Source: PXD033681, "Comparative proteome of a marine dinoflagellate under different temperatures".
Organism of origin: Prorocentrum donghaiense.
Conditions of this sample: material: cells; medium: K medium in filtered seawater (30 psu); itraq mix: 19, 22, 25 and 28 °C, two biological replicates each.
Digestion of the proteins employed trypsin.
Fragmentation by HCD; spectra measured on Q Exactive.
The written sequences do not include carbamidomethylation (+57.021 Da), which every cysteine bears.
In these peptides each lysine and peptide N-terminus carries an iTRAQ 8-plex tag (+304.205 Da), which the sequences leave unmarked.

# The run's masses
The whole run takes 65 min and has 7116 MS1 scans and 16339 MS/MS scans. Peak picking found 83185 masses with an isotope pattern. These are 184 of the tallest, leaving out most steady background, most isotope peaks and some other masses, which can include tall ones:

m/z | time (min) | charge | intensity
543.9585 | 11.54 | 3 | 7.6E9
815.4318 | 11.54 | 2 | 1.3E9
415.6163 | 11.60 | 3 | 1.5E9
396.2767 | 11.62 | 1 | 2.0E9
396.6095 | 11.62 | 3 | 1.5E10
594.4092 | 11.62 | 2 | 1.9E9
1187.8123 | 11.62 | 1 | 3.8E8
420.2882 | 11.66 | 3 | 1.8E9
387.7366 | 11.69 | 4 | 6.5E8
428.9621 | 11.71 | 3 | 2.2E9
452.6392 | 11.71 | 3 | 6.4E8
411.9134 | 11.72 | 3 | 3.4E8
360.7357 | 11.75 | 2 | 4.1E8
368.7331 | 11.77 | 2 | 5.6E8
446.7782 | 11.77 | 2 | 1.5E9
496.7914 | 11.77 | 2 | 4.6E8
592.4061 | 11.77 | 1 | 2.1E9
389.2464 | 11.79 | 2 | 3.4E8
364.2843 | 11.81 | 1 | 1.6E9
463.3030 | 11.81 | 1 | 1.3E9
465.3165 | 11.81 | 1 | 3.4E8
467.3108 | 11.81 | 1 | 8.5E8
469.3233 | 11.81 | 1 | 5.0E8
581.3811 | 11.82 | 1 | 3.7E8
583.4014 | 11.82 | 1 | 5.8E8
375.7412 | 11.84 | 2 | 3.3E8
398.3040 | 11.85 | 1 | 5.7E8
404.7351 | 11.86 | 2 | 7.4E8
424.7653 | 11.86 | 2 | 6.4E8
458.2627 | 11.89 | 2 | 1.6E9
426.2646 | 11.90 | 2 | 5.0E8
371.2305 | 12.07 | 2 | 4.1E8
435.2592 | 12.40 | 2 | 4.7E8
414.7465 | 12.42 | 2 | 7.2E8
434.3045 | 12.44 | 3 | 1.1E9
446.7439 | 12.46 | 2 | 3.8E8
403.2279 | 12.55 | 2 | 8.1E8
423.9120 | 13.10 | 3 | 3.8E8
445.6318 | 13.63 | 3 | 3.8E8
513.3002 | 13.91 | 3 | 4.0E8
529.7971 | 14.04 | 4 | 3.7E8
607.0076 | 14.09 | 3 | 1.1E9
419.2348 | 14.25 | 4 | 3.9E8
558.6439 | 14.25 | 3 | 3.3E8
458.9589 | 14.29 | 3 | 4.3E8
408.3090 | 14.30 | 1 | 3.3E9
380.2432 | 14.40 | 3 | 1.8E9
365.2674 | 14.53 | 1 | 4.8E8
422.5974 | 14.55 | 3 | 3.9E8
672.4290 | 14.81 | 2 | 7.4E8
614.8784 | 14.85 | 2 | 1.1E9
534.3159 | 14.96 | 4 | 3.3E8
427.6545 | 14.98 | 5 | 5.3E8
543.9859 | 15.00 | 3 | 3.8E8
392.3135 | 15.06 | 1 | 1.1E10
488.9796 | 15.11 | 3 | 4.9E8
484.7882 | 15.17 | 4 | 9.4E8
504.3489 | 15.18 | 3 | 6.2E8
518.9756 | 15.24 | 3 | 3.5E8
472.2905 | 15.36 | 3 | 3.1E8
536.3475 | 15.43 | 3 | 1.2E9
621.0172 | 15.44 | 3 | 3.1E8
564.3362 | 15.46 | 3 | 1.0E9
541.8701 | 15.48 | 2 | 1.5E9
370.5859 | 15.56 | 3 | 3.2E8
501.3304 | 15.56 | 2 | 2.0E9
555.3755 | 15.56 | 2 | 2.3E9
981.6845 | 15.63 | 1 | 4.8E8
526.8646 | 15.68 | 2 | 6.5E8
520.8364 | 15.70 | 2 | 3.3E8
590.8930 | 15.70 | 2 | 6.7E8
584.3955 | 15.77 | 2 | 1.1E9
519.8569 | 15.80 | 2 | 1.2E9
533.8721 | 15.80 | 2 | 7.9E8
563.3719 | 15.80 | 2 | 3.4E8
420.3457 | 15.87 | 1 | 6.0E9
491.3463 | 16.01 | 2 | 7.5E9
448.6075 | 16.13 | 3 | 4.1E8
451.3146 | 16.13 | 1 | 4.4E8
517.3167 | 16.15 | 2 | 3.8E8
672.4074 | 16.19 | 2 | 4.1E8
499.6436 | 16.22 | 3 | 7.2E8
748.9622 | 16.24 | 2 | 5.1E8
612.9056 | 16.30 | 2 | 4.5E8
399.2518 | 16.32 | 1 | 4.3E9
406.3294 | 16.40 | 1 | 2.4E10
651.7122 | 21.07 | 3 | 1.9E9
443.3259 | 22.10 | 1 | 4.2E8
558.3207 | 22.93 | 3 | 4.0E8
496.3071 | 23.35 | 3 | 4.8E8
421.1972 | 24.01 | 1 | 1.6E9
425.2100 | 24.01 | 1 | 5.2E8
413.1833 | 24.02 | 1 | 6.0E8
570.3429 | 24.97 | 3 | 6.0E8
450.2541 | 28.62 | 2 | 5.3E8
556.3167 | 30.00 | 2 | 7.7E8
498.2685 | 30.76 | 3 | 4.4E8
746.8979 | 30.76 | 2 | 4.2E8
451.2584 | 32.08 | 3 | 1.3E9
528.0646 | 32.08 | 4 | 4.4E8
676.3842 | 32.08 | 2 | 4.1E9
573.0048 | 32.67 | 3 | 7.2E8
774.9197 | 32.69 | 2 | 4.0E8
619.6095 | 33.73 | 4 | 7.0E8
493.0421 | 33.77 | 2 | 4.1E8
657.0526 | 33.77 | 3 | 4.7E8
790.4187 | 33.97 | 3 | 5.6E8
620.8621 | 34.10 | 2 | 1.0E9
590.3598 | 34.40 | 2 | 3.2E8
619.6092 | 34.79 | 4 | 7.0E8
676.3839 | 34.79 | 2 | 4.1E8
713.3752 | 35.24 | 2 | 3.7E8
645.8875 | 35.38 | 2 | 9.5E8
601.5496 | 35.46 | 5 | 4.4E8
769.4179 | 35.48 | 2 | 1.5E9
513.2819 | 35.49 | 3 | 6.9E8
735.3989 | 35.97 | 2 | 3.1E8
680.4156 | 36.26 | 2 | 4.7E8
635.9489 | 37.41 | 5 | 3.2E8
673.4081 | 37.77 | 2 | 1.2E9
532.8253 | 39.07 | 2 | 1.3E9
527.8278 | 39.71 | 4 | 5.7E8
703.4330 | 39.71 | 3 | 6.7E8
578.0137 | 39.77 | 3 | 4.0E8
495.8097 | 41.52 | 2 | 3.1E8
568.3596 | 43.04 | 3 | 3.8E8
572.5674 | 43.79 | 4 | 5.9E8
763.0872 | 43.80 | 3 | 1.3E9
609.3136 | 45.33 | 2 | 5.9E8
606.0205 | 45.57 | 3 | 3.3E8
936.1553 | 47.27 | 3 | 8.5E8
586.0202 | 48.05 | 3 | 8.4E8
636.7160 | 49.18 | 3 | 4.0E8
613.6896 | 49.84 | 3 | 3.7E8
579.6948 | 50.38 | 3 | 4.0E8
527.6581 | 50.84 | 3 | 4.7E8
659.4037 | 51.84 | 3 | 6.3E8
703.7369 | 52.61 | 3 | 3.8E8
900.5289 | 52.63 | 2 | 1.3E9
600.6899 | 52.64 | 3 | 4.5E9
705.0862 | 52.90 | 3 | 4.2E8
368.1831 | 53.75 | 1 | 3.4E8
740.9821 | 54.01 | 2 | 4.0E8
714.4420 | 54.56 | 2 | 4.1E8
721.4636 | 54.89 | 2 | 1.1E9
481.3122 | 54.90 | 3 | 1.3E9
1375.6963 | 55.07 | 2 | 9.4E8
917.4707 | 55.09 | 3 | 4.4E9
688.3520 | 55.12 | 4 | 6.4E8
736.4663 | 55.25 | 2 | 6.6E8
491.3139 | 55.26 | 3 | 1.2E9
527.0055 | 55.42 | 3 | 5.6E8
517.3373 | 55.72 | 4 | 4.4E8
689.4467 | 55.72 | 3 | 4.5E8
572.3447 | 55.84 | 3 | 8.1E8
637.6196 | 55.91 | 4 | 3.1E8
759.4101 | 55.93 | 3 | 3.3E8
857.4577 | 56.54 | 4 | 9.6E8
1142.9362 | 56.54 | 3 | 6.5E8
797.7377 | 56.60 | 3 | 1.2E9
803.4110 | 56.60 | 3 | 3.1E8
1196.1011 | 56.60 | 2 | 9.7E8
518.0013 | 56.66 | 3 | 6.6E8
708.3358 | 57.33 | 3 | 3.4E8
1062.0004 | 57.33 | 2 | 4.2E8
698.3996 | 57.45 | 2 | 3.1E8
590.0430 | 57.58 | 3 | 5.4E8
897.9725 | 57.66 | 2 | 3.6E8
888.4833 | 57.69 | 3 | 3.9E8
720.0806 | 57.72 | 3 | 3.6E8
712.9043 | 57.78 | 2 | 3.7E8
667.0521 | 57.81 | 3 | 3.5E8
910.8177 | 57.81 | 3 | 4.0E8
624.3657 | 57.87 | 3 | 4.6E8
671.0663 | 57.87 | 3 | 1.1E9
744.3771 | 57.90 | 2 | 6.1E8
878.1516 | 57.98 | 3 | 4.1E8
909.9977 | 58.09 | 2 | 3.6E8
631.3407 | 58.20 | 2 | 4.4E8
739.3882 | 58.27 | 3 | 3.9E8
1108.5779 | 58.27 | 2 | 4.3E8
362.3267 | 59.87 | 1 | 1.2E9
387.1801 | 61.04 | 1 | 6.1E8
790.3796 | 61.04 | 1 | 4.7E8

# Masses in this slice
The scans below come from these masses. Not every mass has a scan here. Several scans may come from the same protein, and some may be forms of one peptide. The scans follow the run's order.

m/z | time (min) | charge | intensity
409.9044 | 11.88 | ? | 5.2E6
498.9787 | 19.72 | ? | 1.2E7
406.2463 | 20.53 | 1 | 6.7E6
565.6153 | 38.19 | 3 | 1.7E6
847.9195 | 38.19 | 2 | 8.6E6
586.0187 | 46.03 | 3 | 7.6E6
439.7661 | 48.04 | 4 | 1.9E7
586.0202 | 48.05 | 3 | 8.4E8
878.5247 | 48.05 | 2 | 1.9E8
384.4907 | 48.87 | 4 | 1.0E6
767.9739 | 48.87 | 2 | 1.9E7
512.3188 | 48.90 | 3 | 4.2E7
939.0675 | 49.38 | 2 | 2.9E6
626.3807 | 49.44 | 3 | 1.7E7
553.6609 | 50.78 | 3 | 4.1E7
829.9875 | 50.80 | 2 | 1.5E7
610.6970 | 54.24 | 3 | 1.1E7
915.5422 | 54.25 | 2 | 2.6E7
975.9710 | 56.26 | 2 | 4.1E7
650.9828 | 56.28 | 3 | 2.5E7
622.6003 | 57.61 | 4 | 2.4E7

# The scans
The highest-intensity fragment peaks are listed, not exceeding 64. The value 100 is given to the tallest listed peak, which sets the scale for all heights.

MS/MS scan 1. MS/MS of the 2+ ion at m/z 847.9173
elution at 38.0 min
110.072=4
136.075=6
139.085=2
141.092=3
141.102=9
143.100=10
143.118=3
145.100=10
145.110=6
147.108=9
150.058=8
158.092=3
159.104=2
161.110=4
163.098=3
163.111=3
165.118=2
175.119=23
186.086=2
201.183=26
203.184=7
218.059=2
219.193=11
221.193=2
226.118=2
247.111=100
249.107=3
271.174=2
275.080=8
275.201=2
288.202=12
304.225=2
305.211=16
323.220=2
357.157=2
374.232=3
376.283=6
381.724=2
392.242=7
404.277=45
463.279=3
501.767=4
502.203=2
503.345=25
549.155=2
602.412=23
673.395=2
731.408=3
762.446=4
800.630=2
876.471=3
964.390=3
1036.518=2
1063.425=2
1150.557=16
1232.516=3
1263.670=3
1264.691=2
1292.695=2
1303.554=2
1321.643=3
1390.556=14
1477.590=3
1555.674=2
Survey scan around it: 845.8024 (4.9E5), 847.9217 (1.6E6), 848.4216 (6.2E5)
Explained peaks: y1+ +M = 150.058, y2+ +P = 247.111, b1+ +V = 404.277, b2+ +V = 503.345, b3+ +V = 602.412, b4+ +C = 762.446, b7+ +GGC = 1036.518, b9+ +GG = 1150.557, b10+ +I = 1263.670, y3-H2O+ = 357.157, a1+ = 376.283, internal GQ-CO = 158.092, internal GQ = 186.086, internal CG = 218.059, internal QP = 226.118, internal CGG = 275.080, cleaved tag = 305.211
Peptide: VVVCGGCGGIGQPM - 99%

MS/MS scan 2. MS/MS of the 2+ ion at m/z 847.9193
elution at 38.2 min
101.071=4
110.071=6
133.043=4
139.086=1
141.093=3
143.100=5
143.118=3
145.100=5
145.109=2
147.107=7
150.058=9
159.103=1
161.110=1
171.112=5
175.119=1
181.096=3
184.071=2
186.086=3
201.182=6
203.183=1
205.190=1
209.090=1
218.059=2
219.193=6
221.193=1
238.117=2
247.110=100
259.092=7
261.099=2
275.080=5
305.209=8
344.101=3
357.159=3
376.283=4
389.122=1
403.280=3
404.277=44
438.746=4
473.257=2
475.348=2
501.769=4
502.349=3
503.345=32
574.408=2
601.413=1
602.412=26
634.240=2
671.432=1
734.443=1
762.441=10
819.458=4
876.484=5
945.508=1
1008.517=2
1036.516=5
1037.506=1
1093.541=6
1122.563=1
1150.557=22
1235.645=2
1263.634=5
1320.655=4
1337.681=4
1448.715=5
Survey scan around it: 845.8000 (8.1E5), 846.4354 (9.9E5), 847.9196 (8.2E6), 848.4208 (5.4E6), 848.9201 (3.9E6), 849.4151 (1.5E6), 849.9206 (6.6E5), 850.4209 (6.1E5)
Same precursor as scan 1 and at about the same time. Shared peaks include scan 1's b1+, b2+, b3+, b4+, b7+, b9+, y1+ and y2+.
Explained peaks: y1+ +M = 150.058, y2+ +P = 247.110, b1+ +V = 404.277, b2+ +V = 503.345, b3+ +V = 602.412, b4+ +C = 762.441, b5+ +G = 819.458, b6+ +G = 876.484, b7+ +C = 1036.516, b8+ +G = 1093.541, b9+ +G = 1150.557, b10+ +I = 1263.634, b11+ +G = 1320.655, b12+ +Q = 1448.715, y3-H2O+ = 357.159, a1+ = 376.283, a2+ = 475.348, a3+ = 574.408, a4+ = 734.443, a7+ = 1008.517, a9+ = 1122.563, a10+ = 1235.645, internal GI-CO = 143.118, internal GI = 171.112, internal GQ = 186.086, internal CG = 218.059, internal CGG = 275.080, imm Q = 101.071, imm C(cam) = 133.043, cleaved tag = 305.209
Peptide: VVVCGGCGGIGQPM - 99%

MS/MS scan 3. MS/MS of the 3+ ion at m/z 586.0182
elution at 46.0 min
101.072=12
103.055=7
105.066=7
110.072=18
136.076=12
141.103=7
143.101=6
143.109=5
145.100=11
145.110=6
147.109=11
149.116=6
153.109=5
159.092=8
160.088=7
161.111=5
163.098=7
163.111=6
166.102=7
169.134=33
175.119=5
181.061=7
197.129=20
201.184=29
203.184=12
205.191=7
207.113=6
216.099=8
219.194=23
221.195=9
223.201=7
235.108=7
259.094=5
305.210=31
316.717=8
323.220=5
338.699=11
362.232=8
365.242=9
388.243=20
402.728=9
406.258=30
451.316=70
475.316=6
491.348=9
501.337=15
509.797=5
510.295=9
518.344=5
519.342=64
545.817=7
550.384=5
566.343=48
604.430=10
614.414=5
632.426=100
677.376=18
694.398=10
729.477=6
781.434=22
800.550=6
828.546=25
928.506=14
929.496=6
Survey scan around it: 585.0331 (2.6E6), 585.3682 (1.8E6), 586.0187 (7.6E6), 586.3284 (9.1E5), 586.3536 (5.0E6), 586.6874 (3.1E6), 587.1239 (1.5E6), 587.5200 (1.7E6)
Explained peaks: y1+ +K = 451.316, y2+ +D = 566.343, y3+ +Q = 694.398, y4+ +S = 781.434, y5+ +F = 928.506, b1+ +T = 406.258, b2+ +I = 519.342, b3+ +L = 632.426, b4+ +P = 729.477, b5+ +V = 828.546, y3-NH3+ = 677.376, y3-H2O++ = 338.699, b2-H2O+ = 501.337, b3-H2O+ = 614.414, a2+ = 491.348, a3+ = 604.430, a5+ = 800.550, internal PV-CO = 169.134, internal PV = 197.129, internal FS-CO = 207.113, internal SQ = 216.099, internal FS = 235.108, imm Q = 101.072, cleaved tag = 305.210
Peptide: TILPVFSQDK - 99%

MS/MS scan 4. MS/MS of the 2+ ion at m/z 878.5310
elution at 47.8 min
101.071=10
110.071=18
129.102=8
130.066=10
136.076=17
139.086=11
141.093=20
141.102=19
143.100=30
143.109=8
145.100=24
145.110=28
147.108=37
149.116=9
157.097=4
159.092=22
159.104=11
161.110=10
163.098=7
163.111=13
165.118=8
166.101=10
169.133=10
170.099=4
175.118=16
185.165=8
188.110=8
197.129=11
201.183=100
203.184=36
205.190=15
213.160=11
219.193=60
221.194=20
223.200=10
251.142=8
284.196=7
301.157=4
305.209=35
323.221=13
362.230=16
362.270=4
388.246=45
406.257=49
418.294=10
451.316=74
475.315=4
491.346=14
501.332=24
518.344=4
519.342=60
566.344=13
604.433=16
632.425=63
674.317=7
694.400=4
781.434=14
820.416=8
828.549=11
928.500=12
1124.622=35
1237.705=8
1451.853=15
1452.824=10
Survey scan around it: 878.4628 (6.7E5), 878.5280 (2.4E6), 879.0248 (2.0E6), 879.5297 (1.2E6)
The same neutral mass as scan 3, at another charge, but 2 min later. Recurring here: scan 3's b2+, b3+, b5+, y1+, y2+, y3+, y4+ and y5+.
Explained peaks: y1+ +K = 451.316, y2+ +D = 566.344, y3+ +Q = 694.400, y4+ +S = 781.434, y5+ +F = 928.500, y7+ +PV = 1124.622, y8+ +L = 1237.705, b1+ +T = 406.257, b2+ +I = 519.342, b3+ +L = 632.425, b5+ +PV = 828.549, b2-H2O+ = 501.332, a2+ = 491.346, a3+ = 604.433, imm Q = 101.071, cleaved tag = 305.209
Peptide: TILPVFSQDK - 90%

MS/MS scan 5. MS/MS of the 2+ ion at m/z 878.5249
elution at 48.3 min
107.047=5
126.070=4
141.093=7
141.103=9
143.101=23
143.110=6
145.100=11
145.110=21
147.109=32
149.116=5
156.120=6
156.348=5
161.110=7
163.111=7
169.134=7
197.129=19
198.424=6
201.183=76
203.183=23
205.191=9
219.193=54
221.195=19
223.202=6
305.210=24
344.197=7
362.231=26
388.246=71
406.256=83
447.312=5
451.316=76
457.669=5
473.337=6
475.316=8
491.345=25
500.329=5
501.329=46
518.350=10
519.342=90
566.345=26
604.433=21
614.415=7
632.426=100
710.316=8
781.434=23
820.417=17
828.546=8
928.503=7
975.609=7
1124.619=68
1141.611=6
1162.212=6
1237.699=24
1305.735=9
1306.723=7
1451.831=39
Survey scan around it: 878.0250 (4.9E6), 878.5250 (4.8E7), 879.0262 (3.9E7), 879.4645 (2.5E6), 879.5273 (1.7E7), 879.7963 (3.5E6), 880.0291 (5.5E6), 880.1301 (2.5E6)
The same neutral mass as scan 3, in a different charge state, but 2 min later. Recurring here: that scan's b1+, b2+, b3+, b5+, y1+, y2+, y4+ and y5+.
Explained peaks: y1+ +K = 451.316, y2+ +D = 566.345, y4+ +SQ = 781.434, y5+ +F = 928.503, y7+ +PV = 1124.619, y8+ +L = 1237.699, b1+ +T = 406.256, b2+ +I = 519.342, b3+ +L = 632.426, b5+ +PV = 828.546, b6+ +F = 975.609, b9+ +SQD = 1305.735, b2-H2O+ = 501.329, b3-H2O+ = 614.415, a2+ = 491.345, a3+ = 604.433, internal PV-CO = 169.134, internal PV = 197.129, internal PVF = 344.197, cleaved tag = 305.210
Peptide: TILPVFSQDK - 99%

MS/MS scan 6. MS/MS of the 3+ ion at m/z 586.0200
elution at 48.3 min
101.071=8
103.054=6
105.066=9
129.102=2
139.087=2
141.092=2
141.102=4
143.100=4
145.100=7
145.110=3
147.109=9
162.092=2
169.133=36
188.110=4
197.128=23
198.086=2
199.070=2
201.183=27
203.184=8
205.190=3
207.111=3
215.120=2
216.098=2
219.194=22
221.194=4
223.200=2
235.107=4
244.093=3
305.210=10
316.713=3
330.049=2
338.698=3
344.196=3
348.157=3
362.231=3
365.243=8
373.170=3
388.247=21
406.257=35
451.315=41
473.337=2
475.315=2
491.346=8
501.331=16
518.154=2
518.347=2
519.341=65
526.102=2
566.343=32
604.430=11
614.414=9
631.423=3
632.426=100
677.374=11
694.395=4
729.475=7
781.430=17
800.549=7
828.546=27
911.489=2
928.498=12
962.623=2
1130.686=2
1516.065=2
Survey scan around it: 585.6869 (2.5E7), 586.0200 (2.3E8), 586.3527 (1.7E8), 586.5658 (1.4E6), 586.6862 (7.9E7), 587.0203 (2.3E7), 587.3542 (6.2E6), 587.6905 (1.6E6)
Same neutral mass as scan 5, in a different charge state and at about the same time. The peaks in common include that scan's b1+, b2+, b3+, b5+, y1+, y2+, y4+ and y5+.
Explained peaks: y1+ +K = 451.315, y2+ +D = 566.343, y3+ +Q = 694.395, y4+ +S = 781.430, y5+ +F = 928.498, b1+ +T = 406.257, b2+ +I = 519.341, b3+ +L = 632.426, b4+ +P = 729.475, b5+ +V = 828.546, y3-NH3+ = 677.374, y3-H2O++ = 338.698, b2-H2O+ = 501.331, b3-H2O+ = 614.414, a2+ = 491.346, a3+ = 604.430, a5+ = 800.549, internal PV-CO = 169.133, internal PV = 197.128, internal SQ-H2O = 198.086, internal FS-CO = 207.111, internal SQ = 216.098, internal FS = 235.107, internal QD = 244.093, internal PVF = 344.196, imm Q = 101.071, cleaved tag = 305.210
Peptide: TILPVFSQDK - 99%

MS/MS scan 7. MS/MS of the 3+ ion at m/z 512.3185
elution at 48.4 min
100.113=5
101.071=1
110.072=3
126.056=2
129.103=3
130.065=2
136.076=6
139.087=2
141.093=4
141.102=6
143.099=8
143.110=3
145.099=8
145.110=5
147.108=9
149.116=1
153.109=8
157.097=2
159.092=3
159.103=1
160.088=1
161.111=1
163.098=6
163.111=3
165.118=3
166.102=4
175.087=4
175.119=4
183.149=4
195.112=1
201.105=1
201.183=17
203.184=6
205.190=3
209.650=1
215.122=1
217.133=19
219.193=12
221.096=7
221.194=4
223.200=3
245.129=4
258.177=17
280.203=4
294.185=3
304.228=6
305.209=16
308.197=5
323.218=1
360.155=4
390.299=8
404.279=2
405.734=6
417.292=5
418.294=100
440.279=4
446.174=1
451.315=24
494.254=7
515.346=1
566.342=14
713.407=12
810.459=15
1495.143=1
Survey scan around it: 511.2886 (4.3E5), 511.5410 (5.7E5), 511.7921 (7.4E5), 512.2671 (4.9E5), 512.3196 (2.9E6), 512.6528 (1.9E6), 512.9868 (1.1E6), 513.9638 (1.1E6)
Explained peaks: y1+ +K = 451.315, y2+ +D = 566.342, y3+ +F = 713.407, y4+ +P = 810.459, y4++ = 405.734, b1+ +I = 418.294, b2+ +P = 515.346, a1+ = 390.299, internal PP = 195.112, internal PF-CO = 217.133, internal PF = 245.129, internal PPI = 308.197, internal PFD = 360.155, cleaved tag = 305.209
Peptide: IPPIPFDK - 95%

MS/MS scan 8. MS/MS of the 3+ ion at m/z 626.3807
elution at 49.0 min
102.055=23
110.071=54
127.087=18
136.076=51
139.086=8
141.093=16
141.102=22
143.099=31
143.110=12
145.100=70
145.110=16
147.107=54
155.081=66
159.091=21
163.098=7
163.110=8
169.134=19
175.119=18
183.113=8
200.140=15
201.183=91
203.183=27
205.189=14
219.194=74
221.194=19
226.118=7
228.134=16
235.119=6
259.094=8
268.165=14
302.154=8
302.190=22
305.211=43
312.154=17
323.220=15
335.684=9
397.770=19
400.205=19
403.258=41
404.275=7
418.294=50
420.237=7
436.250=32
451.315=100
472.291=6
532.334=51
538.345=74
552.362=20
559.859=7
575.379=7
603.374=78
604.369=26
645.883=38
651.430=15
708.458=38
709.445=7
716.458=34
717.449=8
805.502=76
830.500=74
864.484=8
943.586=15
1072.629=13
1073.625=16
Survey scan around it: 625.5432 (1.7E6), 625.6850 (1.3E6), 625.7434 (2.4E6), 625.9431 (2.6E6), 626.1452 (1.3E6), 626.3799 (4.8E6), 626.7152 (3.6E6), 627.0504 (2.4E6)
Explained peaks: y1+ +K = 451.315, y2+ +S = 538.345, y3+ +L = 651.430, y4+ +G = 708.458, y5+ +P = 805.502, y5++ = 403.258, b1+ +I = 418.294, b2+ +N = 532.334, b3+ +A = 603.374, b4+ +L = 716.458, b5+ +N = 830.500, b6+ +L = 943.586, b7+ +E = 1072.629, a3+ = 575.379, internal PGL = 268.165, imm E = 102.055, cleaved tag = 305.211, b7+ M+1 = 1073.625
Peptide: INALNLEPGLSK - 99%

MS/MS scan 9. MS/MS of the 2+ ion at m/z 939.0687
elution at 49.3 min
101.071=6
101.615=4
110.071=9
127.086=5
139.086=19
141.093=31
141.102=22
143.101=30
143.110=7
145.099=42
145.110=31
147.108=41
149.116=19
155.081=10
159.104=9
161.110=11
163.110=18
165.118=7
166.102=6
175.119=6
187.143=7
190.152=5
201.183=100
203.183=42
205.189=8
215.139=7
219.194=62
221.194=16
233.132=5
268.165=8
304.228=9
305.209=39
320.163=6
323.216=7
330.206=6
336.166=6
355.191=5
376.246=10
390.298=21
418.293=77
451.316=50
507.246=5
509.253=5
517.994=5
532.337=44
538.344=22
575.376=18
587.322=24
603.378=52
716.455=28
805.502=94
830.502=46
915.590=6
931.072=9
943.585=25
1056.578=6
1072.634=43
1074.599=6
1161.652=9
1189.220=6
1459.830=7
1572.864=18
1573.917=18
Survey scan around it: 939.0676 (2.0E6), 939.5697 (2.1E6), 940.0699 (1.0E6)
Same neutral mass as scan 8, in a different charge state and at about the same time. Shared peaks include scan 8's b3+, b4+, b5+, b6+, b7+, y1+, y2+ and y5+.
Explained peaks: y1+ +K = 451.316, y2+ +S = 538.344, y5+ +PGL = 805.502, y8+ +NLE = 1161.652, y11+ +NAL = 1459.830, b1+ +I = 418.293, b2+ +N = 532.337, b3+ +A = 603.378, b4+ +L = 716.455, b5+ +N = 830.502, b6+ +L = 943.585, b7+ +E = 1072.634, a1+ = 390.298, a3+ = 575.376, a6+ = 915.590, internal PGL = 268.165, cleaved tag = 305.209
Peptide: INALNLEPGLSK - 99%

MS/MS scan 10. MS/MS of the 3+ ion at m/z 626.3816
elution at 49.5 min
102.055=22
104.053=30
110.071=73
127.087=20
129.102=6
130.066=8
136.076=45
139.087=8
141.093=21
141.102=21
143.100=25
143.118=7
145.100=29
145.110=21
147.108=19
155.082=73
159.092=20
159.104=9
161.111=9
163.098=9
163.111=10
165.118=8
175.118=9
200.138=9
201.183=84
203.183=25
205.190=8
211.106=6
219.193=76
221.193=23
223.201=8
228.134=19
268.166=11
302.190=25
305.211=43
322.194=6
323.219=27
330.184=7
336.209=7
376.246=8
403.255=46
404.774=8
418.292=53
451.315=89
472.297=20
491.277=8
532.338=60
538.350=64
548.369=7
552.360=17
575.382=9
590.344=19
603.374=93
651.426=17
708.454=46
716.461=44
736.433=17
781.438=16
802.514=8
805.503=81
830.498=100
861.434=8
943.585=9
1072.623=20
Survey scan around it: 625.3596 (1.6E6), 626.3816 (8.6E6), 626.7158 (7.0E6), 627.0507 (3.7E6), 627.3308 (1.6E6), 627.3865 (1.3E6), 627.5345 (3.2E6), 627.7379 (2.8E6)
Same neutral mass as scan 9, in a different charge state and at about the same time. Recurring here: scan 9's b3+, b4+, b5+, b6+, b7+, y1+, y2+ and y5+.
Explained peaks: y1+ +K = 451.315, y2+ +S = 538.350, y3+ +L = 651.426, y4+ +G = 708.454, y5+ +P = 805.503, y5++ = 403.255, b1+ +I = 418.292, b2+ +N = 532.338, b3+ +A = 603.374, b4+ +L = 716.461, b5+ +N = 830.498, b6+ +L = 943.585, b7+ +E = 1072.623, a3+ = 575.382, internal PG-CO = 127.087, internal PG = 155.082, internal LN-CO = 200.138, internal LN = 228.134, internal PGL = 268.166, imm E = 102.055, cleaved tag = 305.211
Peptide: INALNLEPGLSK - 99%

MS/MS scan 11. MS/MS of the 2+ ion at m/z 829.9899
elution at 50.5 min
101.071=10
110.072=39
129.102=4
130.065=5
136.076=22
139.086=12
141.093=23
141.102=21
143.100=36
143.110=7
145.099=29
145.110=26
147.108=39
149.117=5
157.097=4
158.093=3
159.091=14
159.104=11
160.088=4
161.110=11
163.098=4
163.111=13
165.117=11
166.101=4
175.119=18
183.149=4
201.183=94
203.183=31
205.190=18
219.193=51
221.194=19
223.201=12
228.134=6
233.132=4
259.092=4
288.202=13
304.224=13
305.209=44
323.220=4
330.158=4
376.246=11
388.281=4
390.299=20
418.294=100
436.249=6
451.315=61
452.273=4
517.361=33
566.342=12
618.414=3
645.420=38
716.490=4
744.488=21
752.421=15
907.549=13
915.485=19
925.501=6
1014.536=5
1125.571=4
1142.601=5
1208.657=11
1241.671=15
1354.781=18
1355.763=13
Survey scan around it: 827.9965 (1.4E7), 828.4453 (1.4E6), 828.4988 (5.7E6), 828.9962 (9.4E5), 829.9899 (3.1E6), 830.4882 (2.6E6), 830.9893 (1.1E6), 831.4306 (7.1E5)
Explained peaks: y1+ +K = 451.315, y2+ +D = 566.342, y3+ +W = 752.421, y4+ +Y = 915.485, y6+ +QV = 1142.601, y7+ +V = 1241.671, b1+ +I = 418.294, b2+ +V = 517.361, b3+ +Q = 645.420, b4+ +V = 744.488, b5+ +Y = 907.549, b7+ +WD = 1208.657, y6-NH3+ = 1125.571, a1+ = 390.299, a4+ = 716.490, imm Q = 101.071, imm Y = 136.076, imm W = 159.091, cleaved tag = 305.209
Peptide: IVQVYWDK - 99%

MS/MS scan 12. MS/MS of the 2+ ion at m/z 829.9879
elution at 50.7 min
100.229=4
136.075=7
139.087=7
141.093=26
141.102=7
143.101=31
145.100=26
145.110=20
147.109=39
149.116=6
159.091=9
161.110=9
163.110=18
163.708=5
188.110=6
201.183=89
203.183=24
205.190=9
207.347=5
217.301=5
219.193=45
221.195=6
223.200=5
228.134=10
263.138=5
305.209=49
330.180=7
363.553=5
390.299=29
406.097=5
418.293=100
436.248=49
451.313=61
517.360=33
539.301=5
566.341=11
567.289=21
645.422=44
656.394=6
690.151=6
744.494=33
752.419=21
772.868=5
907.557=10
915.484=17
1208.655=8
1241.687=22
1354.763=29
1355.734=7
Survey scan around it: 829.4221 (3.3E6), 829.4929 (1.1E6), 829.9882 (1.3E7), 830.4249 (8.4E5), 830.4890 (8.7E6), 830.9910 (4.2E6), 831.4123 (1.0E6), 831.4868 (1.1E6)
Same precursor as scan 11 and at about the same time. Shared peaks include that scan's b4+, b5+, b7+, y1+, y2+, y3+, y4+ and y7+.
Explained peaks: y1+ +K = 451.313, y2+ +D = 566.341, y3+ +W = 752.419, y4+ +Y = 915.484, y7+ +VQV = 1241.687, b1+ +I = 418.293, b2+ +V = 517.360, b3+ +Q = 645.422, b4+ +V = 744.494, b5+ +Y = 907.557, b7+ +WD = 1208.655, a1+ = 390.299, internal VQ = 228.134, internal VY = 263.138, imm Y = 136.075, imm W = 159.091, cleaved tag = 305.209
Peptide: IVQVYWDK - 99%

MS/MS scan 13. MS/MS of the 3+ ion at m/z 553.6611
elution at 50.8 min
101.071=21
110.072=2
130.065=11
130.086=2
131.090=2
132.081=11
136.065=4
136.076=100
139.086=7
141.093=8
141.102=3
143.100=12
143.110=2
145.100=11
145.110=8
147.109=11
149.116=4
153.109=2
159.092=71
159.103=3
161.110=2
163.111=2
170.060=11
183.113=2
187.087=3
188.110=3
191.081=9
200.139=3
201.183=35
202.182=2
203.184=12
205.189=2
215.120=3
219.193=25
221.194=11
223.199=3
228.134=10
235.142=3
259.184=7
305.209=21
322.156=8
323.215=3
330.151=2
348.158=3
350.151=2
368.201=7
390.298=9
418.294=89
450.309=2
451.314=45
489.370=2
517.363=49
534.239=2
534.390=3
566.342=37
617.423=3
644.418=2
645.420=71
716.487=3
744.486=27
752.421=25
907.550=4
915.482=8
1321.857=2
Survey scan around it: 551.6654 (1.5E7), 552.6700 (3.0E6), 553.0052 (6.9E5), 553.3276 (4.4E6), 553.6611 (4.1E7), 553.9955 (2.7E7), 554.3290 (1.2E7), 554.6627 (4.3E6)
Same neutral mass as scan 12, in a different charge state and at about the same time. Shared peaks include scan 12's b2+, b3+, b4+, b5+, y1+, y2+, y3+ and y4+.
Explained peaks: y1+ +K = 451.314, y2+ +D = 566.342, y3+ +W = 752.421, y4+ +Y = 915.482, b1+ +I = 418.294, b2+ +V = 517.363, b3+ +Q = 645.420, b4+ +V = 744.486, b5+ +Y = 907.550, y3-NH3++ = 368.201, a1+ = 390.298, a2+ = 489.370, a3+ = 617.423, internal VQ-CO = 200.139, internal VQ = 228.134, imm Q = 101.071, imm Y = 136.076, imm W = 159.092, cleaved tag = 305.209
Peptide: IVQVYWDK - 99%

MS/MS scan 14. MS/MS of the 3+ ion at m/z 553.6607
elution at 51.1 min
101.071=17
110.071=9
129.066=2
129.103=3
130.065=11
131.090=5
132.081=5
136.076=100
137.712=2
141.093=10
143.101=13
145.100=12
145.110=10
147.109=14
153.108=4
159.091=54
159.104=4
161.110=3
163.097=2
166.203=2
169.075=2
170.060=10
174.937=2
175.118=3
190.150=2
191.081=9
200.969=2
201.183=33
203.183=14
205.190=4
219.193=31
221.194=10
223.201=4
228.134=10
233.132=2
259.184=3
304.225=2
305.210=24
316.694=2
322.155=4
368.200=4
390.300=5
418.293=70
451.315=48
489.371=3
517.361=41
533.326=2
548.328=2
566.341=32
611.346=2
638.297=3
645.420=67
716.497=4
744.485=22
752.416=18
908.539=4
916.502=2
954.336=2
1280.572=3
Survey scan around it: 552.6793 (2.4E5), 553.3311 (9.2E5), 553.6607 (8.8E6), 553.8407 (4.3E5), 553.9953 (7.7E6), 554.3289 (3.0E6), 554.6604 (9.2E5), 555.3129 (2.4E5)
Same neutral mass as scan 12, at another charge and at about the same time. Recurring here: that scan's b1+, b2+, b3+, b4+, y1+, y2+ and y3+.
Explained peaks: y1+ +K = 451.315, y2+ +D = 566.341, y3+ +W = 752.416, b1+ +I = 418.293, b2+ +V = 517.361, b3+ +Q = 645.420, b4+ +V = 744.485, y2-H2O+ = 548.328, y3-NH3++ = 368.200, a1+ = 390.300, a2+ = 489.371, internal VQ = 228.134, imm Q = 101.071, imm Y = 136.076, imm W = 159.091, cleaved tag = 305.210
Peptide: IVQVYWDK - 99%

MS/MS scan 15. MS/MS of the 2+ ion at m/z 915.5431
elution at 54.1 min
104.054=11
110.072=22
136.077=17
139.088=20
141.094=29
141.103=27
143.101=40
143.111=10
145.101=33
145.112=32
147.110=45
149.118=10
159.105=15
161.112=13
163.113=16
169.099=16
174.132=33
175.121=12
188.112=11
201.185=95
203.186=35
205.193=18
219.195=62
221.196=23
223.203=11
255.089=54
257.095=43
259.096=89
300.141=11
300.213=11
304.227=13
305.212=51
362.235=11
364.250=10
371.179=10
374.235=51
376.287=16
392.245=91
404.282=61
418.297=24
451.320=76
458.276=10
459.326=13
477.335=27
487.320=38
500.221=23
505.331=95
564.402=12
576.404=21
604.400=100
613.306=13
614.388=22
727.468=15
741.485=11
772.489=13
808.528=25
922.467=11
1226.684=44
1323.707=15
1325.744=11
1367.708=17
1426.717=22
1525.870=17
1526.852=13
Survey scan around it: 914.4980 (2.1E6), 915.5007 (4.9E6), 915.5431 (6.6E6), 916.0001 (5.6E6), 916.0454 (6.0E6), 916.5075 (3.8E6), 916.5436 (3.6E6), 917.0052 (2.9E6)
Explained peaks: y1+ +K = 451.320, y2+ +Y = 614.388, y3+ +L = 727.468, y8+ = 1226.684, y9+ +V = 1325.744, b1+ +S = 392.245, b2+ +I = 505.331, b3+ +V = 604.400, b5+ +PA = 772.489, b2-H2O+ = 487.320, a1+ = 364.250, a2+ = 477.335, a3+ = 576.404, internal PAM = 300.141, internal PAMA = 371.179, internal PAMAE = 500.221, internal PAMAEL = 613.306, imm M = 104.054, imm Y = 136.077, cleaved tag = 305.212
Peptide: SIVPAMAELYK - 90%

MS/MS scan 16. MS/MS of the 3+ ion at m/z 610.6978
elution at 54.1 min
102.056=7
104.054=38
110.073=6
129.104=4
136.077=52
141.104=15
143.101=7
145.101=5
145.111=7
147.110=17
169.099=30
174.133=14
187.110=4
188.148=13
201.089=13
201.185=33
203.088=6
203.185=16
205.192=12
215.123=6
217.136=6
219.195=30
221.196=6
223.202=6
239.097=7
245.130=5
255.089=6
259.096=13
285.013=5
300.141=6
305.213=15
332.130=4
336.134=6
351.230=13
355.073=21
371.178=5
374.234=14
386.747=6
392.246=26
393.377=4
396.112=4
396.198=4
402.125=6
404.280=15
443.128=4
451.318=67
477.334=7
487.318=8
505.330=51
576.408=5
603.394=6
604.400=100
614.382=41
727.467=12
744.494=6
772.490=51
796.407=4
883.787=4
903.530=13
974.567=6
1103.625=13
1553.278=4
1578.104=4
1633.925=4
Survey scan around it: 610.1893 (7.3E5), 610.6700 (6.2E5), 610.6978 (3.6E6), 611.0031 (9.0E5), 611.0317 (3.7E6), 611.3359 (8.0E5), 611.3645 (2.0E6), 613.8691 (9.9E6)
The same neutral mass as scan 15, in a different charge state and at about the same time. Recurring here: scan 15's b1+, b2+, b3+, b5+, y1+, y2+ and y3+.
Explained peaks: y1+ +K = 451.318, y2+ +Y = 614.382, y3+ +L = 727.467, b1+ +S = 392.246, b2+ +I = 505.330, b3+ +V = 604.400, b5+ +PA = 772.490, b6+ +M = 903.530, b7+ +A = 974.567, b2-H2O+ = 487.318, a2+ = 477.334, a3+ = 576.408, a5+ = 744.494, internal PA-CO = 141.104, internal PA = 169.099, internal AE = 201.089, internal PAM = 300.141, internal MAE = 332.130, internal PAMA = 371.178, imm E = 102.056, imm M = 104.054, imm Y = 136.077, cleaved tag = 305.213
Peptide: SIVPAMAELYK - 90%

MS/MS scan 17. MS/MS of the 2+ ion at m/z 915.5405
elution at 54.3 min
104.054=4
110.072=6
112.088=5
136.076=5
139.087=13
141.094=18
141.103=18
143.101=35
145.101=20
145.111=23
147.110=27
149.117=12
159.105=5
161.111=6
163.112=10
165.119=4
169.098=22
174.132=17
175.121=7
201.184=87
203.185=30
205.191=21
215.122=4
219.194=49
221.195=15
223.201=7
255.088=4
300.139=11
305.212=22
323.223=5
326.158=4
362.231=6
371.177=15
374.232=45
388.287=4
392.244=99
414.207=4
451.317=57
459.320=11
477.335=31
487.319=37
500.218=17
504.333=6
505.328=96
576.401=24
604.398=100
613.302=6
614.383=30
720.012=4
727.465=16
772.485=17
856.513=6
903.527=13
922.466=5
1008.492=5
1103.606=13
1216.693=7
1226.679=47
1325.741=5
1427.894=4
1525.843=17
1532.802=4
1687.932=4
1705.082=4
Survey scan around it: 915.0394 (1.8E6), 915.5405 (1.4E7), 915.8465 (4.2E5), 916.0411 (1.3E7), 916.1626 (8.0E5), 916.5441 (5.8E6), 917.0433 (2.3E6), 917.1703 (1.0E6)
The same neutral mass as scan 16, at another charge and at about the same time. Shared peaks include scan 16's b1+, b2+, b3+, b5+, b6+, y1+, y2+ and y3+.
Explained peaks: y1+ +K = 451.317, y2+ +Y = 614.383, y3+ +L = 727.465, y4+ +E = 856.513, y8+ = 1226.679, y9+ +V = 1325.741, b1+ +S = 392.244, b2+ +I = 505.328, b3+ +V = 604.398, b5+ +PA = 772.485, b6+ +M = 903.527, b8+ +AE = 1103.606, b9+ +L = 1216.693, b2-H2O+ = 487.319, a2+ = 477.335, a3+ = 576.401, internal PA-CO = 141.103, internal PA = 169.098, internal PAM = 300.139, internal PAMA = 371.177, internal PAMAE = 500.218, internal PAMAEL = 613.302, imm M = 104.054, imm Y = 136.076, cleaved tag = 305.212
Peptide: SIVPAMAELYK - 99%

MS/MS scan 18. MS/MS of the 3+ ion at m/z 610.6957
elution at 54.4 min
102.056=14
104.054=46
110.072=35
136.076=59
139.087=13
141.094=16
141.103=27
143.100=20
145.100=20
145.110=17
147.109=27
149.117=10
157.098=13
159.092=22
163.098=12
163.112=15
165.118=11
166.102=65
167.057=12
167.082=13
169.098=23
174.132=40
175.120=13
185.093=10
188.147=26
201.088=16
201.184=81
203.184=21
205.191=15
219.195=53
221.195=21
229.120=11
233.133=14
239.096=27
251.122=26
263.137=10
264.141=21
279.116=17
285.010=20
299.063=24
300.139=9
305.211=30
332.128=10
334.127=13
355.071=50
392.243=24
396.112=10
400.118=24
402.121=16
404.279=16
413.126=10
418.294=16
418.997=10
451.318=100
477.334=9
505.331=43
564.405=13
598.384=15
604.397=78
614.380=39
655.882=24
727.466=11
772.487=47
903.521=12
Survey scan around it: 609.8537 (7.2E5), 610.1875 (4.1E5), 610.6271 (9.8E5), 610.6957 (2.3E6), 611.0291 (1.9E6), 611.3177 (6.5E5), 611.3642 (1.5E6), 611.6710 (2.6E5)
The same neutral mass as scan 17, in a different charge state and at about the same time. The peaks in common include scan 17's b1+, b2+, b3+, b5+, b6+, y1+, y2+ and y3+.
Explained peaks: y1+ +K = 451.318, y2+ +Y = 614.380, y3+ +L = 727.466, b1+ +S = 392.243, b2+ +I = 505.331, b3+ +V = 604.397, b5+ +PA = 772.487, b6+ +M = 903.521, a2+ = 477.334, internal PAM = 300.139, internal MAE = 332.128, imm E = 102.056, imm M = 104.054, imm Y = 136.076, cleaved tag = 305.211
Peptide: SIVPAMAELYK - 99%

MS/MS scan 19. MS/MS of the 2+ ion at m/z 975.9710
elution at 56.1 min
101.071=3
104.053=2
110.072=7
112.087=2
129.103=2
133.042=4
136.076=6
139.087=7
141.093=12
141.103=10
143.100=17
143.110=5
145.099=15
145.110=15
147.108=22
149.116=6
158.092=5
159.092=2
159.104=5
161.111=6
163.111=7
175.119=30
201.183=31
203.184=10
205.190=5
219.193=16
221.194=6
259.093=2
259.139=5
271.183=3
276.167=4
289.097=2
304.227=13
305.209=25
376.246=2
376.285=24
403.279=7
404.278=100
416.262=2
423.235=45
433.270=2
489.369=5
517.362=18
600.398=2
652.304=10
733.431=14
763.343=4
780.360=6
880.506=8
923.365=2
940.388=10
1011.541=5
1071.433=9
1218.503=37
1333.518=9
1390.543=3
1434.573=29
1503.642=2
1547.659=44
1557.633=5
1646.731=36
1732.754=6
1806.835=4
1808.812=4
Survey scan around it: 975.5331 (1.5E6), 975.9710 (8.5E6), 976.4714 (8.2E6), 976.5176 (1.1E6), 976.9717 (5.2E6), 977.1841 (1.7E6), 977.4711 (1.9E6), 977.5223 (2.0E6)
Explained peaks: y1+ +R = 175.119, y2+ +T = 276.167, y3+ +F = 423.235, y6+ +GGD = 652.304, y7+ +Q = 780.360, y8+ +C = 940.388, y9+ +M = 1071.433, y10+ +F = 1218.503, y11+ +D = 1333.518, y12+ +T = 1434.573, y13+ +I = 1547.659, b1+ +V = 404.278, b2+ +I = 517.362, b4+ +TD = 733.431, b5+ +F = 880.506, b6+ +M = 1011.541, y1-NH3+ = 158.092, y2-NH3+ = 259.139, y7-NH3+ = 763.343, y8-NH3+ = 923.365, b3-H2O+ = 600.398, a1+ = 376.285, a2+ = 489.369, internal CQ = 289.097, imm Q = 101.071, imm M = 104.053, imm R-NH3 = 112.087, imm C(cam) = 133.042, cleaved tag = 305.209
Peptide: VITDFMCQGGDFTR - 99%

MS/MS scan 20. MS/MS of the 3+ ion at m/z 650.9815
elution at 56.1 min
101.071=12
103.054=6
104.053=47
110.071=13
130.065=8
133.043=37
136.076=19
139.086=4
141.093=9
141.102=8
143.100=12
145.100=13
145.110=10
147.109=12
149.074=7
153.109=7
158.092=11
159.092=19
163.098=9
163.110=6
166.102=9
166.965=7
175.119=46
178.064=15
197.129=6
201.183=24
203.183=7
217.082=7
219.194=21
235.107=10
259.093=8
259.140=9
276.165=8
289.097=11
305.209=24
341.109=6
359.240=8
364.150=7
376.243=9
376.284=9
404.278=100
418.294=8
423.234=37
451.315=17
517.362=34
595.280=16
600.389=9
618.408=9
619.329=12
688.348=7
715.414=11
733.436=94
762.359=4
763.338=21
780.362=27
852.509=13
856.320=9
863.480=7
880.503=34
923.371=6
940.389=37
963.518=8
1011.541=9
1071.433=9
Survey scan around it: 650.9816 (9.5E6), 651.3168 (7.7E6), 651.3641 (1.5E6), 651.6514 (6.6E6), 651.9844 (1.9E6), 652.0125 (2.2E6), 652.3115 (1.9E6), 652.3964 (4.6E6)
Same neutral mass as scan 19, at another charge and at about the same time. The peaks in common include scan 19's b5+, b6+, y1+, y2+, y3+, y7+, y8+ and y9+.
Explained peaks: y1+ +R = 175.119, y2+ +T = 276.165, y3+ +F = 423.234, y5+ +GD = 595.280, y7+ +QG = 780.362, y8+ +C = 940.389, y9+ +M = 1071.433, b1+ +V = 404.278, b2+ +I = 517.362, b3+ +T = 618.408, b4+ +D = 733.436, b5+ +F = 880.503, b6+ +M = 1011.541, y1-NH3+ = 158.092, y2-NH3+ = 259.140, y7-H2O+ = 762.359, y7-NH3+ = 763.338, y8-NH3+ = 923.371, a1+ = 376.284, a5+ = 852.509, internal TD = 217.082, internal CQ = 289.097, internal TDF = 364.150, imm Q = 101.071, imm M = 104.053, imm C(cam) = 133.043, cleaved tag = 305.209
Peptide: VITDFMCQGGDFTR - 99%

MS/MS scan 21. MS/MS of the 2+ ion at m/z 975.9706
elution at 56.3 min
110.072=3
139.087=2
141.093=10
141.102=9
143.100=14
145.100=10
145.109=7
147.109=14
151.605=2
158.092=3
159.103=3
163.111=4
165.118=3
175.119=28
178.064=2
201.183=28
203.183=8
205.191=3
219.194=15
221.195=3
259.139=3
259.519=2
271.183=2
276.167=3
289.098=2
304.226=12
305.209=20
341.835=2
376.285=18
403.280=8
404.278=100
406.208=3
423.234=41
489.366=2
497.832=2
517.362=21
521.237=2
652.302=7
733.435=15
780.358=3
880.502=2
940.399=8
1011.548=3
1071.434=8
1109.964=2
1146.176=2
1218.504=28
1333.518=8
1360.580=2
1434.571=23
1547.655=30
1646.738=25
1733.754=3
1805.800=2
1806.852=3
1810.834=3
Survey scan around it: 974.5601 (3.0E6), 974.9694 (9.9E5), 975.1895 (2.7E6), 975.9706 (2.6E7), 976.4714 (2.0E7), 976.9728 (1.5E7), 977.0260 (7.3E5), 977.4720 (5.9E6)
Same precursor as scan 19 and at about the same time. The peaks in common include scan 19's y6+, y7+, y8+, y9+, y10+, y11+, y12+ and y13+.
Explained peaks: y1+ +R = 175.119, y2+ +T = 276.167, y3+ +F = 423.234, y6+ +GGD = 652.302, y7+ +Q = 780.358, y8+ +C = 940.399, y9+ +M = 1071.434, y10+ +F = 1218.504, y11+ +D = 1333.518, y12+ +T = 1434.571, y13+ +I = 1547.655, b1+ +V = 404.278, b2+ +I = 517.362, b4+ +TD = 733.435, b5+ +F = 880.502, b6+ +M = 1011.548, y1-NH3+ = 158.092, y2-NH3+ = 259.139, y3-NH3+ = 406.208, y4-NH3+ = 521.237, a1+ = 376.285, a2+ = 489.366, internal CQ = 289.098, cleaved tag = 305.209
Peptide: VITDFMCQGGDFTR - 99%

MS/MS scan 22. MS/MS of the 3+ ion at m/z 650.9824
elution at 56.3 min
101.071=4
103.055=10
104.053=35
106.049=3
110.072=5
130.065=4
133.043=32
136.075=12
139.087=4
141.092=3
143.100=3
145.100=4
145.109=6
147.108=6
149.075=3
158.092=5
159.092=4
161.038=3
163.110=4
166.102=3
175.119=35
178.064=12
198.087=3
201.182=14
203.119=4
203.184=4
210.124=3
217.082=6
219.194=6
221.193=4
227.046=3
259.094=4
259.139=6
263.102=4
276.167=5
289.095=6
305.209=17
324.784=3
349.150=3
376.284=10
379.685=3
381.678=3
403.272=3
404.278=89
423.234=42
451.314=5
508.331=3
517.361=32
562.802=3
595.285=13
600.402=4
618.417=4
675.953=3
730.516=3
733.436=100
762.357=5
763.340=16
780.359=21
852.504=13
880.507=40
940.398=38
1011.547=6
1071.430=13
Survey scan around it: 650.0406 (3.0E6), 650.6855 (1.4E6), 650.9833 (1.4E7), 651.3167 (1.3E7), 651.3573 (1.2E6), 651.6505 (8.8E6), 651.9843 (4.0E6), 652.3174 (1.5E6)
The same neutral mass as scan 21, at another charge and at about the same time. Shared peaks include that scan's b5+, b6+, y1+, y2+, y3+, y7+, y8+ and y9+.
Explained peaks: y1+ +R = 175.119, y2+ +T = 276.167, y3+ +F = 423.234, y5+ +GD = 595.285, y7+ +QG = 780.359, y8+ +C = 940.398, y9+ +M = 1071.430, b1+ +V = 404.278, b2+ +I = 517.361, b3+ +T = 618.417, b4+ +D = 733.436, b5+ +F = 880.507, b6+ +M = 1011.547, y1-NH3+ = 158.092, y2-NH3+ = 259.139, y3-H2O++ = 203.119, y7-H2O+ = 762.357, y7-NH3+ = 763.340, y7-H2O++ = 381.678, b3-H2O+ = 600.402, a1+ = 376.284, internal TD = 217.082, internal DF = 263.102, internal CQ = 289.095, imm Q = 101.071, imm M = 104.053, imm C(cam) = 133.043, cleaved tag = 305.209
Peptide: VITDFMCQGGDFTR - 99%

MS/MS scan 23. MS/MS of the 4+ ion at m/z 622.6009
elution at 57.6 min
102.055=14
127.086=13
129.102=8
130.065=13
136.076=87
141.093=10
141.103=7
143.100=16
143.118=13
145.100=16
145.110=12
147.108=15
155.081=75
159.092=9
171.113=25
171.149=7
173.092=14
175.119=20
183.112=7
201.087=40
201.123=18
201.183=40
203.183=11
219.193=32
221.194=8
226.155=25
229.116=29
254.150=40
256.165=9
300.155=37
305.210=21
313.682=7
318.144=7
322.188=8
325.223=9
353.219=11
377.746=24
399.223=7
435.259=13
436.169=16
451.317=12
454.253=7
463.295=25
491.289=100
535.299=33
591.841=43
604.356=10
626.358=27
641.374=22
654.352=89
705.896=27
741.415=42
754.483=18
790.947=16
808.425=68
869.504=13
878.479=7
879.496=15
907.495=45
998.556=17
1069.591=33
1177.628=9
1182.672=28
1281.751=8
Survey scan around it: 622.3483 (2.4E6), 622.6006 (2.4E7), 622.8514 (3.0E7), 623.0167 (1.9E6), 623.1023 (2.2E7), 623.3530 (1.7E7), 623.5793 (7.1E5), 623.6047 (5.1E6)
Explained peaks: y1+ +R = 175.119, y2+ +F = 322.188, y3+ +K = 754.483, y3++ = 377.746, y4+ +D = 869.504, y4++ = 435.259, y5+ +E = 998.556, y6+ +A = 1069.591, y6++ = 535.299, y7+ +L = 1182.672, y7++ = 591.841, y8+ +V = 1281.751, y8++ = 641.374, y9++ +E = 705.896, y10++ +A = 741.415, y11++ +V = 790.947, b1+ +W = 491.289, b2+ +Y = 654.352, b4+ +PG = 808.425, b5+ +V = 907.495, a1+ = 463.295, a2+ = 626.358, a5+ = 879.496, internal PG-CO = 127.086, internal VA-CO = 143.118, internal PG = 155.081, internal VA = 171.113, internal AE-CO = 173.092, internal AE = 201.087, internal EV-CO = 201.123, internal EV = 229.116, internal PGV = 254.150, internal GVV = 256.165, internal VAE = 300.155, internal YPG = 318.144, internal PGVV = 353.219, internal VVAE = 399.223, imm E = 102.055, imm Y = 136.076, imm W = 159.092, cleaved tag = 305.210
Peptide: WYPGVVAEVLAEDKFR - 99%

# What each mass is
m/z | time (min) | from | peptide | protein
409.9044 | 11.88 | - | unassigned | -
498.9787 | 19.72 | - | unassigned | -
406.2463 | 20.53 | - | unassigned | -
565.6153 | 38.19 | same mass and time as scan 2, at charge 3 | VVVCGGCGGIGQPM | Photosystem I reaction center subunit III (A0ABN9QH21)
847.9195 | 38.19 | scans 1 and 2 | VVVCGGCGGIGQPM | Photosystem I reaction center subunit III (A0ABN9QH21)
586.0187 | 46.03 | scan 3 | TILPVFSQDK | Photosystem I reaction center subunit III (A0ABN9QH21)
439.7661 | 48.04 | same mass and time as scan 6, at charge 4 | TILPVFSQDK | Photosystem I reaction center subunit III (A0ABN9QH21)
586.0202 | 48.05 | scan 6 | TILPVFSQDK | Photosystem I reaction center subunit III (A0ABN9QH21)
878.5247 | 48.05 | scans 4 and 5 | TILPVFSQDK | Photosystem I reaction center subunit III (A0ABN9QH21)
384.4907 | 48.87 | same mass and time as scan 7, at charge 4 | IPPIPFDK | S1 motif domain-containing protein (A0ABN9UK49)
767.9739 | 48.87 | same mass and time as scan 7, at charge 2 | IPPIPFDK | S1 motif domain-containing protein (A0ABN9UK49)
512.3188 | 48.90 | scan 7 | IPPIPFDK | S1 motif domain-containing protein (A0ABN9UK49)
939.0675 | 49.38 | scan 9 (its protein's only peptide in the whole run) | INALNLEPGLSK | Uncharacterized protein (A0ABN9RUF8) (rests on one peptide)
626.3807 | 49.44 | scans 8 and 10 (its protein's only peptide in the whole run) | INALNLEPGLSK | Uncharacterized protein (A0ABN9RUF8) (rests on one peptide)
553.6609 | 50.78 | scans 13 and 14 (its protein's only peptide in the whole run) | IVQVYWDK | PCI domain-containing protein (A0ABN9P8U8) (rests on one peptide)
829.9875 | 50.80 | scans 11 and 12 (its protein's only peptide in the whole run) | IVQVYWDK | PCI domain-containing protein (A0ABN9P8U8) (rests on one peptide)
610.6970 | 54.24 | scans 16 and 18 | SIVPAMAELYK | Photosystem I reaction center subunit III (A0ABN9QH21)
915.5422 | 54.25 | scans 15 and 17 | SIVPAMAELYK | Photosystem I reaction center subunit III (A0ABN9QH21)
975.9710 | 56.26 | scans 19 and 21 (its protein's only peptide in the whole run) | VITDFMCQGGDFTR | Peptidyl-prolyl cis-trans isomerase (A0A7S2TDC3) (rests on one peptide)
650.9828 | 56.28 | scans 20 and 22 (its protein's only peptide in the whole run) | VITDFMCQGGDFTR | Peptidyl-prolyl cis-trans isomerase (A0A7S2TDC3) (rests on one peptide)
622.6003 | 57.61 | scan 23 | WYPGVVAEVLAEDKFR | S1 motif domain-containing protein (A0ABN9UK49)

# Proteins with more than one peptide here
- Scans 1, 2, 3, 4, 5, 6, 15, 16, 17 and 18: 3 peptides of Photosystem I reaction center subunit III (PCOR1329_LOCUS11048, A0ABN9QH21, Prorocentrum cordatum). These scans cover residues 374-387, 503-513 and 560-569 of its 695 residues.
- Scans 7 and 23: 2 peptides of S1 motif domain-containing protein (PCOR1329_LOCUS49238, A0ABN9UK49, Prorocentrum cordatum). These scans cover residues 23-38 and 120-127 of its 402 residues.